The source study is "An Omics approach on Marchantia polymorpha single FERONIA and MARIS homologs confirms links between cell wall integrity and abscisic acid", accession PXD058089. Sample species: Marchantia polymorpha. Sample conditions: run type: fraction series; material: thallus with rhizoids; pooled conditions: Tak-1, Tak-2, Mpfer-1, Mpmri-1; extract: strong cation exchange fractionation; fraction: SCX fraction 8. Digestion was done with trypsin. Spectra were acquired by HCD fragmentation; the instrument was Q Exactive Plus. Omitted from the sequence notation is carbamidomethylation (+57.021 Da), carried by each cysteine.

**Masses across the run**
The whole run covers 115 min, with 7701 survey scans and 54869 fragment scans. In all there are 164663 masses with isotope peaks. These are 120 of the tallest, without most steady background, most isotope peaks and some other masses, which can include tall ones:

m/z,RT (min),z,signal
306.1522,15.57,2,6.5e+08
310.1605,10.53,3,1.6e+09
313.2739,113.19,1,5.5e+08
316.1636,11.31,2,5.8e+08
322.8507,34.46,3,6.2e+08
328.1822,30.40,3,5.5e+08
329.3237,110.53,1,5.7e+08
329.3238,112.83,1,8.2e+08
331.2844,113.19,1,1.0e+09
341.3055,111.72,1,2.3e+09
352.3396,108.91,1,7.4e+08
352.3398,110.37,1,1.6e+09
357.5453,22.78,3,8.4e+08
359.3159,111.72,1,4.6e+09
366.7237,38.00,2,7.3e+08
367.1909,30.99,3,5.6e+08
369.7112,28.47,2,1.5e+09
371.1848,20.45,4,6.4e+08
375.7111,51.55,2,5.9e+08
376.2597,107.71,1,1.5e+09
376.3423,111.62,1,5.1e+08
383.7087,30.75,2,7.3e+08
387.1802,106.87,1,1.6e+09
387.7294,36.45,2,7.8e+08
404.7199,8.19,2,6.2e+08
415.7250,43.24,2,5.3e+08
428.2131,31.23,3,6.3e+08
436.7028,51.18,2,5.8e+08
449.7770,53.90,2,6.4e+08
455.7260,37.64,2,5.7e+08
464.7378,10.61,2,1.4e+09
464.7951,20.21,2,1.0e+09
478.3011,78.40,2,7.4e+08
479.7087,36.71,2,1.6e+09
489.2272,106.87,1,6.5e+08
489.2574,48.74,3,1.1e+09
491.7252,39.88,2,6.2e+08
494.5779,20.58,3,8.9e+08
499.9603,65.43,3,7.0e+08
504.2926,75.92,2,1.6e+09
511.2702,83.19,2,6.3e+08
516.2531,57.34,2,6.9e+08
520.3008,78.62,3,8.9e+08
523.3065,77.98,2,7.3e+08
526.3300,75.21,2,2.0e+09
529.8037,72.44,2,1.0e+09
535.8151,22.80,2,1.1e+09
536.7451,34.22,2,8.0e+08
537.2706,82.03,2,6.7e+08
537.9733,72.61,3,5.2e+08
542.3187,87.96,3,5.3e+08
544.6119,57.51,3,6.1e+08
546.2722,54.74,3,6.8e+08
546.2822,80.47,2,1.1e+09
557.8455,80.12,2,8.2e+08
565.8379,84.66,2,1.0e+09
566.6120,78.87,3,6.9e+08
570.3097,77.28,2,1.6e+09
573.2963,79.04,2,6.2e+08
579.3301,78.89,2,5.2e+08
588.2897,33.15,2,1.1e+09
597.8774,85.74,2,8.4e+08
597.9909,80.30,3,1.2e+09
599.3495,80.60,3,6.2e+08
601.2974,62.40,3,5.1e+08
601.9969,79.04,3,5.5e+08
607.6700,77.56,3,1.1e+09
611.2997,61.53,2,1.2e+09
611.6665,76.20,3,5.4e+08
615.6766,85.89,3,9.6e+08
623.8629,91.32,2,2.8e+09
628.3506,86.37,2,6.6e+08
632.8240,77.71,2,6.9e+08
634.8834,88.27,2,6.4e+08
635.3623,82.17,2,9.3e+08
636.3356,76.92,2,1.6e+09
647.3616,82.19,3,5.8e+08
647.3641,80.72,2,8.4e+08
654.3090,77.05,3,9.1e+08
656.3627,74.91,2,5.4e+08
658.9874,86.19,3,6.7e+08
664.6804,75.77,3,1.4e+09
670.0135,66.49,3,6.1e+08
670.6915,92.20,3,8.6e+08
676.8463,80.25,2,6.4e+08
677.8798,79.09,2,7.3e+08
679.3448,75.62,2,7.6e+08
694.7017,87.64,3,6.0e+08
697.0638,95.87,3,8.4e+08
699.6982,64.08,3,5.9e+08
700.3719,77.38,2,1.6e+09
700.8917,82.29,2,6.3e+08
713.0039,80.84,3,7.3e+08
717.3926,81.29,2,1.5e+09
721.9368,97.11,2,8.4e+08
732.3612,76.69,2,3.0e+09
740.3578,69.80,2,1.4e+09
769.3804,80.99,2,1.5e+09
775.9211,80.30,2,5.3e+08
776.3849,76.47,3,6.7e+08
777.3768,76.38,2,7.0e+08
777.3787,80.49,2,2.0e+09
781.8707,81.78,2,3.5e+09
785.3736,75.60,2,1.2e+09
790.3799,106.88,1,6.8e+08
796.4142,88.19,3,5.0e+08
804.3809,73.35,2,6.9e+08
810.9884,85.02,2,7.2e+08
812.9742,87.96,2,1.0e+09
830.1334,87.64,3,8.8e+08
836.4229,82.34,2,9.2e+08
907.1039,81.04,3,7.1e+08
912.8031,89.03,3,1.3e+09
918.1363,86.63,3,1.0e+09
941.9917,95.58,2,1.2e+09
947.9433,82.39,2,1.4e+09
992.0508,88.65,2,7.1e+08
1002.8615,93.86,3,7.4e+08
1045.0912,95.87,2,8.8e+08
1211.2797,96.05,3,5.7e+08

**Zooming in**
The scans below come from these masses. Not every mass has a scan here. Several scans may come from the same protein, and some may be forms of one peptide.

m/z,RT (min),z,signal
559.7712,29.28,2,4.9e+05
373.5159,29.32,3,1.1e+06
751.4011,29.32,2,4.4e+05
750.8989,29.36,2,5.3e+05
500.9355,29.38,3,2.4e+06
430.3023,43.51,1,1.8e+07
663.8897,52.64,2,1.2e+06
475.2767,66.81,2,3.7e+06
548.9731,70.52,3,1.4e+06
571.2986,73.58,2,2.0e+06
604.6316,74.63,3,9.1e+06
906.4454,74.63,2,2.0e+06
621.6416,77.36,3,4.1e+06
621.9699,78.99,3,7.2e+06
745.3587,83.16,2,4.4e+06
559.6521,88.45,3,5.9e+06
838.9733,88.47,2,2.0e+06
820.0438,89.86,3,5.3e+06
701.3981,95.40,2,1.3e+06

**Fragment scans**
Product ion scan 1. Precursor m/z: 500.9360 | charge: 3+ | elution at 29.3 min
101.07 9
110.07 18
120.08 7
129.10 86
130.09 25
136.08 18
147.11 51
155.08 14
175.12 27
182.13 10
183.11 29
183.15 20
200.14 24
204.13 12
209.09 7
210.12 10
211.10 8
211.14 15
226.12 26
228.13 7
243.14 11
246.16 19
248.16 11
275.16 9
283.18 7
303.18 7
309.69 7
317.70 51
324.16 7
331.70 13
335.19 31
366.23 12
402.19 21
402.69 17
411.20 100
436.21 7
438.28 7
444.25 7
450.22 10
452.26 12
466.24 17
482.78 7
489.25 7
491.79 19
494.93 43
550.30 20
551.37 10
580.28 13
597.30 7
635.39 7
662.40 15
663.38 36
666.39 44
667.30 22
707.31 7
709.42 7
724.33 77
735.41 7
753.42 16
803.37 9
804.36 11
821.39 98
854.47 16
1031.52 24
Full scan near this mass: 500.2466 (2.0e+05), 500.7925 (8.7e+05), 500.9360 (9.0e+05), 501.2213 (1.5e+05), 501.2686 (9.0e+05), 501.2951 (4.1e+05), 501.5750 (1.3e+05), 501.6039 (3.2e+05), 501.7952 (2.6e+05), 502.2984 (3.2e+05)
Best candidate: QVNKPLPGSNYQR
Certainty: secure
Identified fragments:
ion	m/z
y7++	411.20
y7	821.39
y6	724.33
prec-H2O+++	494.93
b6-NH3	663.38
y1	175.12
y9	1031.52
a2	200.14
y7-H2O++	402.19
b5-NH3	550.30
internal-PL-CO	183.15
immonium Y	136.08
y7-NH3++	402.69
y3	466.24
b6-H2O	662.40
internal-PL	211.14
internal-PG	155.08
y4	580.28
b6-H2O++	331.70
b4-H2O	452.26
internal-NK	243.14
y7-NH3	804.36
b2-H2O	210.12
a1	101.07
y7-H2O	803.37
b5-H2O++	275.16
b2-NH3	211.10
y6-NH3	707.31
y2	303.18
b3-H2O	324.16
b2	228.13
Probable co-eluting peptide: RLPAIDSTK, charge 2, m/z 500.79; its peaks: y1 147.11, y2 248.16, y3 335.19, b4 438.28, y4 450.22, b5 551.37, b6 666.39, b7 753.42, b8 854.47

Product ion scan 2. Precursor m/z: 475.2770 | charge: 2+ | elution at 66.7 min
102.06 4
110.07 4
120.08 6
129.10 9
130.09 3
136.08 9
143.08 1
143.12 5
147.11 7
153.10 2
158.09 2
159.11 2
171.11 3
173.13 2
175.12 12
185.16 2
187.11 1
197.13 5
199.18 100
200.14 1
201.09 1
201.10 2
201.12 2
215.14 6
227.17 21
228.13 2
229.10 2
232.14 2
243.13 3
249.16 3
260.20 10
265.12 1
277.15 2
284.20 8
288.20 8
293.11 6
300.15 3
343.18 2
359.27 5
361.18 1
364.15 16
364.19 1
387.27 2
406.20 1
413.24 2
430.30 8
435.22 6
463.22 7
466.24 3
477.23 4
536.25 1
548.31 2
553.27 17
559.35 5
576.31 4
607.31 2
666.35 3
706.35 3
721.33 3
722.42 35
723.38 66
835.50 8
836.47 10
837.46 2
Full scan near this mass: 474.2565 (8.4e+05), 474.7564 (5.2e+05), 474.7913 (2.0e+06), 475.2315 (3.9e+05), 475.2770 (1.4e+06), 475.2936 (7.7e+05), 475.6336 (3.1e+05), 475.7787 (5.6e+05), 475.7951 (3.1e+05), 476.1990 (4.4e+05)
Best candidate: IIGISGSFR
Certainty: probable
Identified fragments:
ion	m/z
a2	199.18
y7	723.38
b2	227.17
y5	553.27
y1	175.12
b3	284.20
immonium F	120.08
internal-IG-CO	143.12
y6	666.35
y7-NH3	706.35
internal-IG	171.11
y4	466.24
internal-IS	201.12
y1-NH3	158.09
internal-IS-CO	173.13
y5-NH3	536.25

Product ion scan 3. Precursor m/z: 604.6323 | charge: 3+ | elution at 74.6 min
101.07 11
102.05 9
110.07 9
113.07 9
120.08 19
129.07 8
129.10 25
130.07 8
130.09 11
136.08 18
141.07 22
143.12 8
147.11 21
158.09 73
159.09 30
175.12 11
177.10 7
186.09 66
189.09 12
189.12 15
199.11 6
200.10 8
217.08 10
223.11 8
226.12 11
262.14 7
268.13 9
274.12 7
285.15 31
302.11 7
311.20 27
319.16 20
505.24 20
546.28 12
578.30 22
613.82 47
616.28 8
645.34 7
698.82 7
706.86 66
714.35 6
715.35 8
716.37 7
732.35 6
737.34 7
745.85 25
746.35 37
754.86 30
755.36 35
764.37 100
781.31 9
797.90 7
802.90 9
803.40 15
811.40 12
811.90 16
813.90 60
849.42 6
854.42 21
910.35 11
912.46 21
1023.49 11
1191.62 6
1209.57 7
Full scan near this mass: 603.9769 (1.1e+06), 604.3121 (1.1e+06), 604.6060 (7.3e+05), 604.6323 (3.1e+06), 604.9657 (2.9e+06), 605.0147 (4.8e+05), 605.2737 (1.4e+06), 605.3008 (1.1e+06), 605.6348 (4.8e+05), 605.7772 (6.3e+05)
Best candidate: NAVDWASRPPNVWGDK
Certainty: secure
Identified fragments:
ion	m/z
y13++	764.37
a2	158.09
y12++	706.86
b2	186.09
y14++	813.90
y11++	613.82
y13-H2O++	755.36
b3	285.15
immonium W	159.09
y1-H2O	129.10
y10++	578.30
y1	147.11
y8	912.46
y4	505.24
y3	319.16
y1-NH3	130.09
b3-NH3	268.13
internal-DW	302.11
internal-DW-CO	274.12
y2	262.14
y15++	849.42

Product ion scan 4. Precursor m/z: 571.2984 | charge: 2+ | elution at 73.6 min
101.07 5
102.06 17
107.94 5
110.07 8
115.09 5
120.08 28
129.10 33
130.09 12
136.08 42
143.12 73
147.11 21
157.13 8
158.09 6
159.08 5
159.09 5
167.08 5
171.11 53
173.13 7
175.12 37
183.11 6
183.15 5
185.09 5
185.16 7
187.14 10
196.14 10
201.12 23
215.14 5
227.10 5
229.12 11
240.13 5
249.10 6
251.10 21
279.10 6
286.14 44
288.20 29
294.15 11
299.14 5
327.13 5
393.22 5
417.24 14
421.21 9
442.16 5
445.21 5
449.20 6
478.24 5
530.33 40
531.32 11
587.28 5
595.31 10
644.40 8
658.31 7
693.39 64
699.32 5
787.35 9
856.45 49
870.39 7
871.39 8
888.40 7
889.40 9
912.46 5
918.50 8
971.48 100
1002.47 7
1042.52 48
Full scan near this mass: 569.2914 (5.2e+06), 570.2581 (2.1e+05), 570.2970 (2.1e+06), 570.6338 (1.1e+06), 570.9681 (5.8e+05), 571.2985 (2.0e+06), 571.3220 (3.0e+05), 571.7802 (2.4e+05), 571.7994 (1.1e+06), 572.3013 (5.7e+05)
Best candidate: VADYYLELR
Certainty: secure
Identified fragments:
ion	m/z
y7	971.48
a2	143.12
y5	693.39
b2	171.11
y6	856.45
y8	1042.52
b3	286.14
immonium Y	136.08
y4	530.33
y1	175.12
y2	288.20
internal-DY-CO	251.10
immonium E	102.06
y3	417.24
a4	421.21
y1-NH3	158.09
b4	449.20
internal-DY	279.10
internal-YY-CO	299.14
internal-DYY	442.16
internal-YY	327.13
Probable co-eluting peptide: ERDVSAETLLTTVM[Oxidation]K, charge 3, m/z 570.30; its peaks: y1 147.11, y2 294.15, y3 393.22, b5 587.28, y5 595.31, b6 658.31, b7 787.35, b8 888.40

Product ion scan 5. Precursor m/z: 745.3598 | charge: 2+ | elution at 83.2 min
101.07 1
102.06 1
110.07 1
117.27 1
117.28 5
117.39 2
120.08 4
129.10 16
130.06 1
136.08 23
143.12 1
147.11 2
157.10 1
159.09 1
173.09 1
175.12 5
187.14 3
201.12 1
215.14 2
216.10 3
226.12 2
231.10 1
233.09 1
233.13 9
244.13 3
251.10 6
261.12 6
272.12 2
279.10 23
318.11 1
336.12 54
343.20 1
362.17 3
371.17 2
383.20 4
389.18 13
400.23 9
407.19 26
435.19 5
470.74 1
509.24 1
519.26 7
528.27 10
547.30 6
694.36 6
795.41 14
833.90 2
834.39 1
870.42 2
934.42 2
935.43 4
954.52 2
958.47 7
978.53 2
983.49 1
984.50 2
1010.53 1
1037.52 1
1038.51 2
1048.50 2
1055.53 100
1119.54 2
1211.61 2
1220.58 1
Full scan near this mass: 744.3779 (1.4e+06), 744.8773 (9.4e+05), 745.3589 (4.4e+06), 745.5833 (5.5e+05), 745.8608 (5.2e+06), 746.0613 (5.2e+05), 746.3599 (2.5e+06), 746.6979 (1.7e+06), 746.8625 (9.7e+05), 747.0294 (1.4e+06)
Best candidate: YDGVPYTFFPQR
Certainty: secure
Identified fragments:
ion	m/z
y8	1055.53
b3	336.12
a4	407.19
b2	279.10
immonium Y	136.08
internal-GV-CO	129.10
y6	795.41
y8++	528.27
internal-PY-CO	233.13
y3	400.23
y8-H2O++	519.26
y7	958.47
internal-PY	261.12
a2	251.10
y4	547.30
y5	694.36
y1	175.12
b4	435.19
y3-NH3	383.20
immonium F	120.08
internal-PYT	362.17
internal-DGV	272.12
y10	1211.61
y8-NH3	1038.51
internal-PQ	226.12
y7-H2O++	470.74
internal-PYTF	509.24
internal-GV	157.10
immonium Q	101.07
b3-H2O	318.11
y8-H2O	1037.52

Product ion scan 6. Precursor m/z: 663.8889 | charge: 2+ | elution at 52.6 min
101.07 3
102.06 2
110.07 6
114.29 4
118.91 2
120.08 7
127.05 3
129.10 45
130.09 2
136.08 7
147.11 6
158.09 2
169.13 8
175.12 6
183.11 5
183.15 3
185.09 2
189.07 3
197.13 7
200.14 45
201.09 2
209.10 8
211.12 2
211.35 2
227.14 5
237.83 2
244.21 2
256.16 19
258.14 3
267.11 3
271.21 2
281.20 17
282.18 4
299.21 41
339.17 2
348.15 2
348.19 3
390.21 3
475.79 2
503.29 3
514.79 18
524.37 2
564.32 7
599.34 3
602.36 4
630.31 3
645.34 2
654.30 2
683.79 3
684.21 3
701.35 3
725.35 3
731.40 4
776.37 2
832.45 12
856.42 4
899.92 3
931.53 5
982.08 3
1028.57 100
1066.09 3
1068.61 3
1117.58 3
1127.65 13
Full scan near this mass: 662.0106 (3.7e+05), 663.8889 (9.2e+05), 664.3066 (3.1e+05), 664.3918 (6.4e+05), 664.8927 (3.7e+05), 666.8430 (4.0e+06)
Best candidate: AKVPVTEVLSQR
Certainty: secure
Identified fragments:
ion	m/z
y9	1028.57
b2	200.14
b3	299.21
y9++	514.79
b3-H2O	281.20
y10	1127.65
y7	832.45
internal-VP-CO	169.13
internal-VP	197.13
y10++	564.32
y1	175.12
b2-NH3	183.11
y8	931.53
y5	602.36
y6	731.40
b3-NH3	282.18
y4	503.29
immonium Q	101.07
y3	390.21
a3	271.21
y1-NH3	158.09
immonium E	102.06

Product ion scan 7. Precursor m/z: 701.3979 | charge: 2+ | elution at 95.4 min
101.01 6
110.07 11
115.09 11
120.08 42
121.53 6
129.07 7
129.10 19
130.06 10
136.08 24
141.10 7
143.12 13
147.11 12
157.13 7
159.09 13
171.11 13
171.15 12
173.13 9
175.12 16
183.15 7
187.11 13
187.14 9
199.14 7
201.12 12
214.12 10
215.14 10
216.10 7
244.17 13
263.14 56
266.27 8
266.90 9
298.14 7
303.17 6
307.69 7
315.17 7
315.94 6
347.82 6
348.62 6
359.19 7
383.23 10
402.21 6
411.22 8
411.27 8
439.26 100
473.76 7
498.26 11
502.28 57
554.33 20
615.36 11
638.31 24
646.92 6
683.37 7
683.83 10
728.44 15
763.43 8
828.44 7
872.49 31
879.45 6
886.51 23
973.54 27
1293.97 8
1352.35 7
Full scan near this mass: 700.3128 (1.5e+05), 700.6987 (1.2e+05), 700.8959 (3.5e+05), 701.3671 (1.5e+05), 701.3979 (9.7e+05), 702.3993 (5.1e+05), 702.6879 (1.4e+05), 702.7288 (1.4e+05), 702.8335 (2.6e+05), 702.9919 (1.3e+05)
Best candidate: unassigned

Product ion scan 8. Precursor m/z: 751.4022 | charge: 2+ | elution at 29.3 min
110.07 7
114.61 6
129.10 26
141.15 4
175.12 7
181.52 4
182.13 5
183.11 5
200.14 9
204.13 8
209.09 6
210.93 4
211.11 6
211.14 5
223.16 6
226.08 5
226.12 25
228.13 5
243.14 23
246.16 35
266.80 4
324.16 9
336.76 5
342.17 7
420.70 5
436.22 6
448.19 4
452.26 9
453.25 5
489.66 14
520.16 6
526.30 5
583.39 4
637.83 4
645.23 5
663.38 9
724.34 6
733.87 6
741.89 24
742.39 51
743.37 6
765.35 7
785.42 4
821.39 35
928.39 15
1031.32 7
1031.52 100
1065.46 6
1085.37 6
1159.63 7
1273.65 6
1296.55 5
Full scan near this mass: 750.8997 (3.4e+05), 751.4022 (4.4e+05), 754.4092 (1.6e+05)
Best candidate: QVNKPLPGSNYQR isolated at M+1
Certainty: secure
Identified fragments:
ion	m/z
y9	1031.52
prec-NH3++	742.39
y7	821.39
prec-H2O++	741.89
internal-NK	243.14
b4-H2O	452.26
a2	200.14
b6-NH3	663.38
b3-H2O	324.16
b3	342.17
y10	1159.63
y1	175.12
y6	724.34
y11	1273.65
b2-NH3	211.11
b4-NH3	453.25
b2	228.13
internal-PL	211.14

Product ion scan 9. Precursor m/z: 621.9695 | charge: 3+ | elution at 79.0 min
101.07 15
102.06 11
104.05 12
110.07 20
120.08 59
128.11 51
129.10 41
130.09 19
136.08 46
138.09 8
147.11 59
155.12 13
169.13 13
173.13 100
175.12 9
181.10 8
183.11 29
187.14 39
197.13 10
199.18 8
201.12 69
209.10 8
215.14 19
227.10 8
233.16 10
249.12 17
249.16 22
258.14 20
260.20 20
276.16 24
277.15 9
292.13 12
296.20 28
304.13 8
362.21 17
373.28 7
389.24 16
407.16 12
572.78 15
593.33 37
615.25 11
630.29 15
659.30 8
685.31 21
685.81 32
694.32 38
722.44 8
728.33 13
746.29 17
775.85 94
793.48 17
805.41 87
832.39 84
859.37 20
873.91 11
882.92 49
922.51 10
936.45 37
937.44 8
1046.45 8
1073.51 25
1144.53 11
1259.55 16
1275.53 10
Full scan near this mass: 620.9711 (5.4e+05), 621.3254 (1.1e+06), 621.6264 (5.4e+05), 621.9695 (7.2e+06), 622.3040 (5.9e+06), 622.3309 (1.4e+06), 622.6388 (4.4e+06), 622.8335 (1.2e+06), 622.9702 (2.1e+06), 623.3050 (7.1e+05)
Best candidate: VTLYQDAHMPDGFLEK
Certainty: secure
Identified fragments:
ion	m/z
a2	173.13
y13++	775.85
y7	805.41
y14++	832.39
b2	201.12
y1	147.11
immonium F	120.08
y15++	882.92
immonium Y	136.08
y1-H2O	129.10
internal-TL-CO	187.14
y12++	694.32
y5	593.33
y8	936.45
y12-NH3++	685.81
b2-H2O	183.11
b3-H2O	296.20
y9	1073.51
y2	276.16
internal-LY-CO	249.16
y12-H2O++	685.31
y2-H2O	258.14
immonium H	110.07
internal-TL	215.14
y1-NH3	130.09
y3	389.24
y11++	630.29
y10++	572.78
immonium Q	101.07
immonium M	104.05
internal-YQD	407.16
internal-YQ	292.13
y10	1144.53
y15-H2O++	873.91
immonium E	102.06
internal-TL-H2O	197.13
internal-LY	277.15
internal-AH	209.10
internal-PDGFLE	659.30

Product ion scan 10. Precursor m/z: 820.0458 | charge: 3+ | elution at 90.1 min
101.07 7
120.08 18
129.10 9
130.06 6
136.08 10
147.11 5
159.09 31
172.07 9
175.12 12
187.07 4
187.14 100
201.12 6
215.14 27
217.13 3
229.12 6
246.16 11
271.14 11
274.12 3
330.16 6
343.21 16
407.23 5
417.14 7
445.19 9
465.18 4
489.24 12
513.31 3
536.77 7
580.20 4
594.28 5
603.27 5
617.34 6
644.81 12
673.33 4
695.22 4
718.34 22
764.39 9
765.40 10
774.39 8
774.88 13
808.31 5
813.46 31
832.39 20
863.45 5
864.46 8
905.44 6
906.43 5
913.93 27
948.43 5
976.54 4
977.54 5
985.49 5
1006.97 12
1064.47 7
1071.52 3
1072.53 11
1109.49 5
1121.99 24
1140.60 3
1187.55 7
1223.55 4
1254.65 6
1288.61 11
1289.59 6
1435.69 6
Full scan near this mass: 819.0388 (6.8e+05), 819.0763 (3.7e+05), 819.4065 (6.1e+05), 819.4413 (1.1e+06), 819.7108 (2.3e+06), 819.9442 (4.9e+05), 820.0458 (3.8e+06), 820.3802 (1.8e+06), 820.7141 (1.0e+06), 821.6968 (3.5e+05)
Best candidate: TIDDWYDLFTDSGDPVKGGEAR isolated at M+1
Certainty: secure
Identified fragments:
ion	m/z
a2	187.14
y8	813.46
immonium W	159.09
b2	215.14
y17++	913.93
y20++	1121.99
y14++	718.34
y16++	832.39
immonium F	120.08
y15++	774.88
y5	489.24
y1	175.12
y13++	644.81
y18++	1006.97
y2	246.16
y13	1288.61
y11	1072.53
immonium Y	136.08
b4	445.19
y19++	1064.47
internal-DDW	417.14
y11++	536.77
y12	1187.55
internal-ID-CO	201.12
b3	330.16
internal-ID	229.12
y14	1435.69
y6	617.34
y8++	407.23
y10	985.49
y12++	594.28
internal-DWY	465.18
internal-DDWY	580.20
internal-GE	187.07

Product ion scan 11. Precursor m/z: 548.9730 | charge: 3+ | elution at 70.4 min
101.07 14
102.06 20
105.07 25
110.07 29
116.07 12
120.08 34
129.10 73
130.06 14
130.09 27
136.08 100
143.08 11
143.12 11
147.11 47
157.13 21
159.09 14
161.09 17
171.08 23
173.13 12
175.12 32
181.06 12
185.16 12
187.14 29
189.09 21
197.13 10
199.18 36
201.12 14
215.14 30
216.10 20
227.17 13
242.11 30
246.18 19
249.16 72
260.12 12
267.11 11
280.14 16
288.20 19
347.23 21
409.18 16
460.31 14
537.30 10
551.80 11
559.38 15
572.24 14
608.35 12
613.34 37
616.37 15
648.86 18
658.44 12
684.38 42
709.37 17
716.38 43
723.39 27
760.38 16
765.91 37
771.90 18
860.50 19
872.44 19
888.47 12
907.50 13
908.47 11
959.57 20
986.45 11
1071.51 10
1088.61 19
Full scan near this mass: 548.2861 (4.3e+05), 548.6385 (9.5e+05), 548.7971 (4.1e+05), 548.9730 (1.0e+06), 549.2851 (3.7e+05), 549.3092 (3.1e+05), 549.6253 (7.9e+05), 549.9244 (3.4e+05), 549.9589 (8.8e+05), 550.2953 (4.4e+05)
Best candidate: IYAAHEVSDVVITVK isolated at M+1
Certainty: secure
Identified fragments:
ion	m/z
immonium Y	136.08
y1-H2O	129.10
a2	249.16
y1	147.11
y13++	684.38
y11++	613.34
y14++	765.91
immonium H	110.07
y1-NH3	130.09
y3	347.23
y9	959.57
immonium E	102.06
y2	246.18
y8	860.50
y10	1088.61
y12++	648.86
internal-AAHE	409.18
internal-AAH	280.14
y5	559.38
y4	460.31
y6	658.44
b9	986.45

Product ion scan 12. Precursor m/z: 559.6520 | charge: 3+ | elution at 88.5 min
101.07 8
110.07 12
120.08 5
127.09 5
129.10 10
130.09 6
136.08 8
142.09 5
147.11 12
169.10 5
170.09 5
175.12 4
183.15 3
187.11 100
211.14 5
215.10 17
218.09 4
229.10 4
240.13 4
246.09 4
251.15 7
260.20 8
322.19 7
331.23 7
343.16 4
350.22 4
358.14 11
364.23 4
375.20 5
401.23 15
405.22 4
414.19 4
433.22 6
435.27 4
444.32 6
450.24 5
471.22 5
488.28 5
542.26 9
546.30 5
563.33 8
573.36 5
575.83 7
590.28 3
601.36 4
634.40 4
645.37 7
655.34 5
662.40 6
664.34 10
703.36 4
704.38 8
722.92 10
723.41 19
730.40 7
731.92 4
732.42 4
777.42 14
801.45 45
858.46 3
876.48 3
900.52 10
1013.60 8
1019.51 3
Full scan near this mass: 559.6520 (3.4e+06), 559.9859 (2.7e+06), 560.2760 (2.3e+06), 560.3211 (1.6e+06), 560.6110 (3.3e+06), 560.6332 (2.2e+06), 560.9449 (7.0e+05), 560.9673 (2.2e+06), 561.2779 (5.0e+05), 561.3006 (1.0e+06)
Best candidate: DVQALHLVPMEIALK
Certainty: secure
Identified fragments:
ion	m/z
a2	187.11
y7	801.45
y13-NH3++	723.41
b2	215.10
y7++	401.23
b7	777.42
y1	147.11
immonium H	110.07
internal-PME	358.14
y1-H2O	129.10
y13-H2O++	722.92
b6	664.34
y8	900.52
internal-PMEIA	542.26
y9	1013.60
immonium Q	101.07
y2	260.20
y10++	575.83
internal-LH	251.15
y3	331.23
internal-ALH	322.19
y4	444.32
y1-NH3	130.09
y5	573.36
y13+++	488.28
internal-QALH	450.24
internal-PMEI	471.22
internal-PMEIAL	655.34
y13++ isotope	732.42
y13++	731.92
b3	343.16
internal-HLV	350.22
internal-PM	229.10
b4	414.19
internal-ALHL	435.27
internal-LHL	364.23
b8	876.48

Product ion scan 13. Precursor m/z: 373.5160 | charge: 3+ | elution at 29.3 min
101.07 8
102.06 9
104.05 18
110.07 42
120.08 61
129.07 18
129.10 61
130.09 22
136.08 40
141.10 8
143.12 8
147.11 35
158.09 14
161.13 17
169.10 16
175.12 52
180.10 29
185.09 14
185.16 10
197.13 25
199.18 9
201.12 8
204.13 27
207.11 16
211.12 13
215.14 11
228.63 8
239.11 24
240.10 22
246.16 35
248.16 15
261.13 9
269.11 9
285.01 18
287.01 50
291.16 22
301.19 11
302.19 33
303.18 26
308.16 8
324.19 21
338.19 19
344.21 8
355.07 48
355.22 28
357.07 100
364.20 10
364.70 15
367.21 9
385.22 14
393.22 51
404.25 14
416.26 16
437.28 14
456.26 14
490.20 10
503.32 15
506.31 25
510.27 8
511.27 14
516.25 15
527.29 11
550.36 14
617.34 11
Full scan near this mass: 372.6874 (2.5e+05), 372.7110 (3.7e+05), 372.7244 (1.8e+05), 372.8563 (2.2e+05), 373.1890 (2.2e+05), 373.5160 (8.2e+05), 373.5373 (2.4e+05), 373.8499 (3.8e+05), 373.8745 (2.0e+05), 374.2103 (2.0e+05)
Best candidate: LM[Oxidation]NDLMHTK
Certainty: probable
Identified fragments:
ion	m/z
y1-H2O	129.10
immonium H	110.07
y1	147.11
b2-CH4SO	197.13
y1-NH3	130.09
immonium M	104.05
y2	248.16
y4	516.25
y3	385.22
b4	490.20
b2	261.13
y3-H2O	367.21

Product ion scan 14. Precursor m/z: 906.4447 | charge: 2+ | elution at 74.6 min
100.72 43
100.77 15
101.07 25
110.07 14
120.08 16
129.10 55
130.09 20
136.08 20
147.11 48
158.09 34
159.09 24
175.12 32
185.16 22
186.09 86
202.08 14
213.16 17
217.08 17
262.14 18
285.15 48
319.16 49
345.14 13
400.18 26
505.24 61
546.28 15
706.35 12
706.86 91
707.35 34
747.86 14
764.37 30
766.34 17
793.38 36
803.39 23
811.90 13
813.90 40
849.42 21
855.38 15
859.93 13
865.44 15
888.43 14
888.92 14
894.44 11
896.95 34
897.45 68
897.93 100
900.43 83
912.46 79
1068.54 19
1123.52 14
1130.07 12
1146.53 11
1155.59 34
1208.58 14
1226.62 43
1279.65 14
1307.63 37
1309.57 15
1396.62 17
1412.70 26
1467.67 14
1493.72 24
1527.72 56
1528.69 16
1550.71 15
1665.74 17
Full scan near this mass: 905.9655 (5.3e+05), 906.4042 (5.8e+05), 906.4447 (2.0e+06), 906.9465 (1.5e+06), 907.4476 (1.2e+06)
Same neutral mass as scan 3, in a different charge state and at about the same time. Shared peaks include that scan's y2, y3, y4, y8, y12++, y13++, y14++ and y15++.
Best candidate: NAVDWASRPPNVWGDK
Certainty: secure
Identified fragments:
ion	m/z
prec-NH3++	897.93
y12++	706.86
b2	186.09
b8	900.43
y8	912.46
prec-H2O++	897.45
y4	505.24
y13	1527.72
y1-H2O	129.10
y3	319.16
b3	285.15
y1	147.11
y11	1226.62
y14++	813.90
b12	1307.63
y10	1155.59
a2	158.09
y13++	764.37
b4	400.18
y12	1412.70
immonium W	159.09
b13	1493.72
y15++	849.42
y1-NH3	130.09
y2	262.14
a12	1279.65
b11	1208.58
y8-H2O	894.44

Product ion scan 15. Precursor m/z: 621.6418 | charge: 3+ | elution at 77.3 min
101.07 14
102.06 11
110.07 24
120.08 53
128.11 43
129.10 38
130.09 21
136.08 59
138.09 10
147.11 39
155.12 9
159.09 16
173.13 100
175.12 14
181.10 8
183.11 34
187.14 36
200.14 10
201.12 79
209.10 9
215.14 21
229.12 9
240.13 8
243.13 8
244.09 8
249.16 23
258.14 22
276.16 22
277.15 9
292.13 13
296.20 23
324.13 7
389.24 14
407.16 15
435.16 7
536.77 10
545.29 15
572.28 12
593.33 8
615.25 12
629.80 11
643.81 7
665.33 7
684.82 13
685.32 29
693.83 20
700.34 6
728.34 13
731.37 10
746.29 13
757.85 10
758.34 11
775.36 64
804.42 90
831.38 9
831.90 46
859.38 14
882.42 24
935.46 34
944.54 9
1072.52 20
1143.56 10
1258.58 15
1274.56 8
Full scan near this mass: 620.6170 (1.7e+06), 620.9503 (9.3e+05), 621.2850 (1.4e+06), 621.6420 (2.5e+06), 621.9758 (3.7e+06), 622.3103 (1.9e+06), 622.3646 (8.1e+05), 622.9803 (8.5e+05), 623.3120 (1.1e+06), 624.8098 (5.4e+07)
Best candidate: VTLYQDAHMPNGFLEK
Certainty: secure
Identified fragments:
ion	m/z
a2	173.13
y7	804.42
b2	201.12
y13++	775.36
immonium Y	136.08
immonium F	120.08
y14++	831.90
y1	147.11
y1-H2O	129.10
internal-TL-CO	187.14
y8	935.46
b2-H2O	183.11
y12-NH3++	685.32
y15++	882.42
immonium H	110.07
internal-LY-CO	249.16
b3-H2O	296.20
y2-H2O	258.14
y2	276.16
y1-NH3	130.09
internal-TL	215.14
y9	1072.52
y12++	693.83
y11	1258.58
internal-YQD	407.16
y3	389.24
immonium Q	101.07
internal-YQ	292.13
y12-H2O++	684.82
y10++	572.28
immonium E	102.06
y11++	629.80
y10	1143.56
y9++	536.77
internal-LY	277.15
internal-AH	209.10
internal-QD	244.09
internal-LE	243.13
y5	593.33
internal-DAH	324.13

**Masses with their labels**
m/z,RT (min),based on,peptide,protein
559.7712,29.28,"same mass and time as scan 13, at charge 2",LM[Oxidation]NDLMHTK,cysteine--tRNA ligase (A0A176WH81)
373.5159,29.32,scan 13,LM[Oxidation]NDLMHTK,cysteine--tRNA ligase (A0A176WH81)
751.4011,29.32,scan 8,QVNKPLPGSNYQR isolated at M+1,Phospholipase D (A0A2R6W2A4)
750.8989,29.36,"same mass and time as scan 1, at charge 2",QVNKPLPGSNYQR,Phospholipase D (A0A2R6W2A4)
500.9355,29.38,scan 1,QVNKPLPGSNYQR,Phospholipase D (A0A2R6W2A4)
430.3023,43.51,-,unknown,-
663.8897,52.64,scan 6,AKVPVTEVLSQR,Phospholipase D (A0A2R6W2A4)
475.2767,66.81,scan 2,IIGISGSFR,NAD(P)H dehydrogenase (quinone) (A0AAF6BLT0)
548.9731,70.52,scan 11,IYAAHEVSDVVITVK isolated at M+1,Phospholipase D (A0A2R6W2A4)
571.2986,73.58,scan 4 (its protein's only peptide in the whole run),VADYYLELR,Mitochondrial import inner membrane translocase subunit TIM50 (A0A176VPG0) (rests on one peptide)
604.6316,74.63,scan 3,NAVDWASRPPNVWGDK,NAD(P)H dehydrogenase (quinone) (A0AAF6BLT0)
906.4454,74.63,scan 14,NAVDWASRPPNVWGDK,NAD(P)H dehydrogenase (quinone) (A0AAF6BLT0)
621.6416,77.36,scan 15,VTLYQDAHMPNGFLEK,Phospholipase D (A0A2R6W2A4)
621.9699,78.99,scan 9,VTLYQDAHMPDGFLEK,Phospholipase D (A0A2R6W2A4) (or a close relative)
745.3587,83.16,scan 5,YDGVPYTFFPQR,Phospholipase D (A0A2R6W2A4)
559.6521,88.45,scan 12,DVQALHLVPMEIALK,Phospholipase D (A0A2R6W2A4)
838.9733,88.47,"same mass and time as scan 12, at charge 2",DVQALHLVPMEIALK,Phospholipase D (A0A2R6W2A4)
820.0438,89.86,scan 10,TIDDWYDLFTDSGDPVKGGEAR isolated at M+1,Phospholipase D (A0A2R6W2A4)
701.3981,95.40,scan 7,unknown,-

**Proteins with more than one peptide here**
- Scans 1, 5, 6, 8, 9, 10, 11, 12 and 15: 8 peptides of Phospholipase D (MARPO_0177s0006, A0A2R6W2A4). These scans cover residues 85-99, 112-145, 170-181, 186-201, 543-557 and 640-652 of its 818 residues. 1 of the peptides could also come from a close relative.
- Scans 2, 3 and 14: 2 peptides of NAD(P)H dehydrogenase (quinone) (Mp_5g24370, A0AAF6BLT0). These scans cover residues 109-117 and 197-212 of its 291 residues.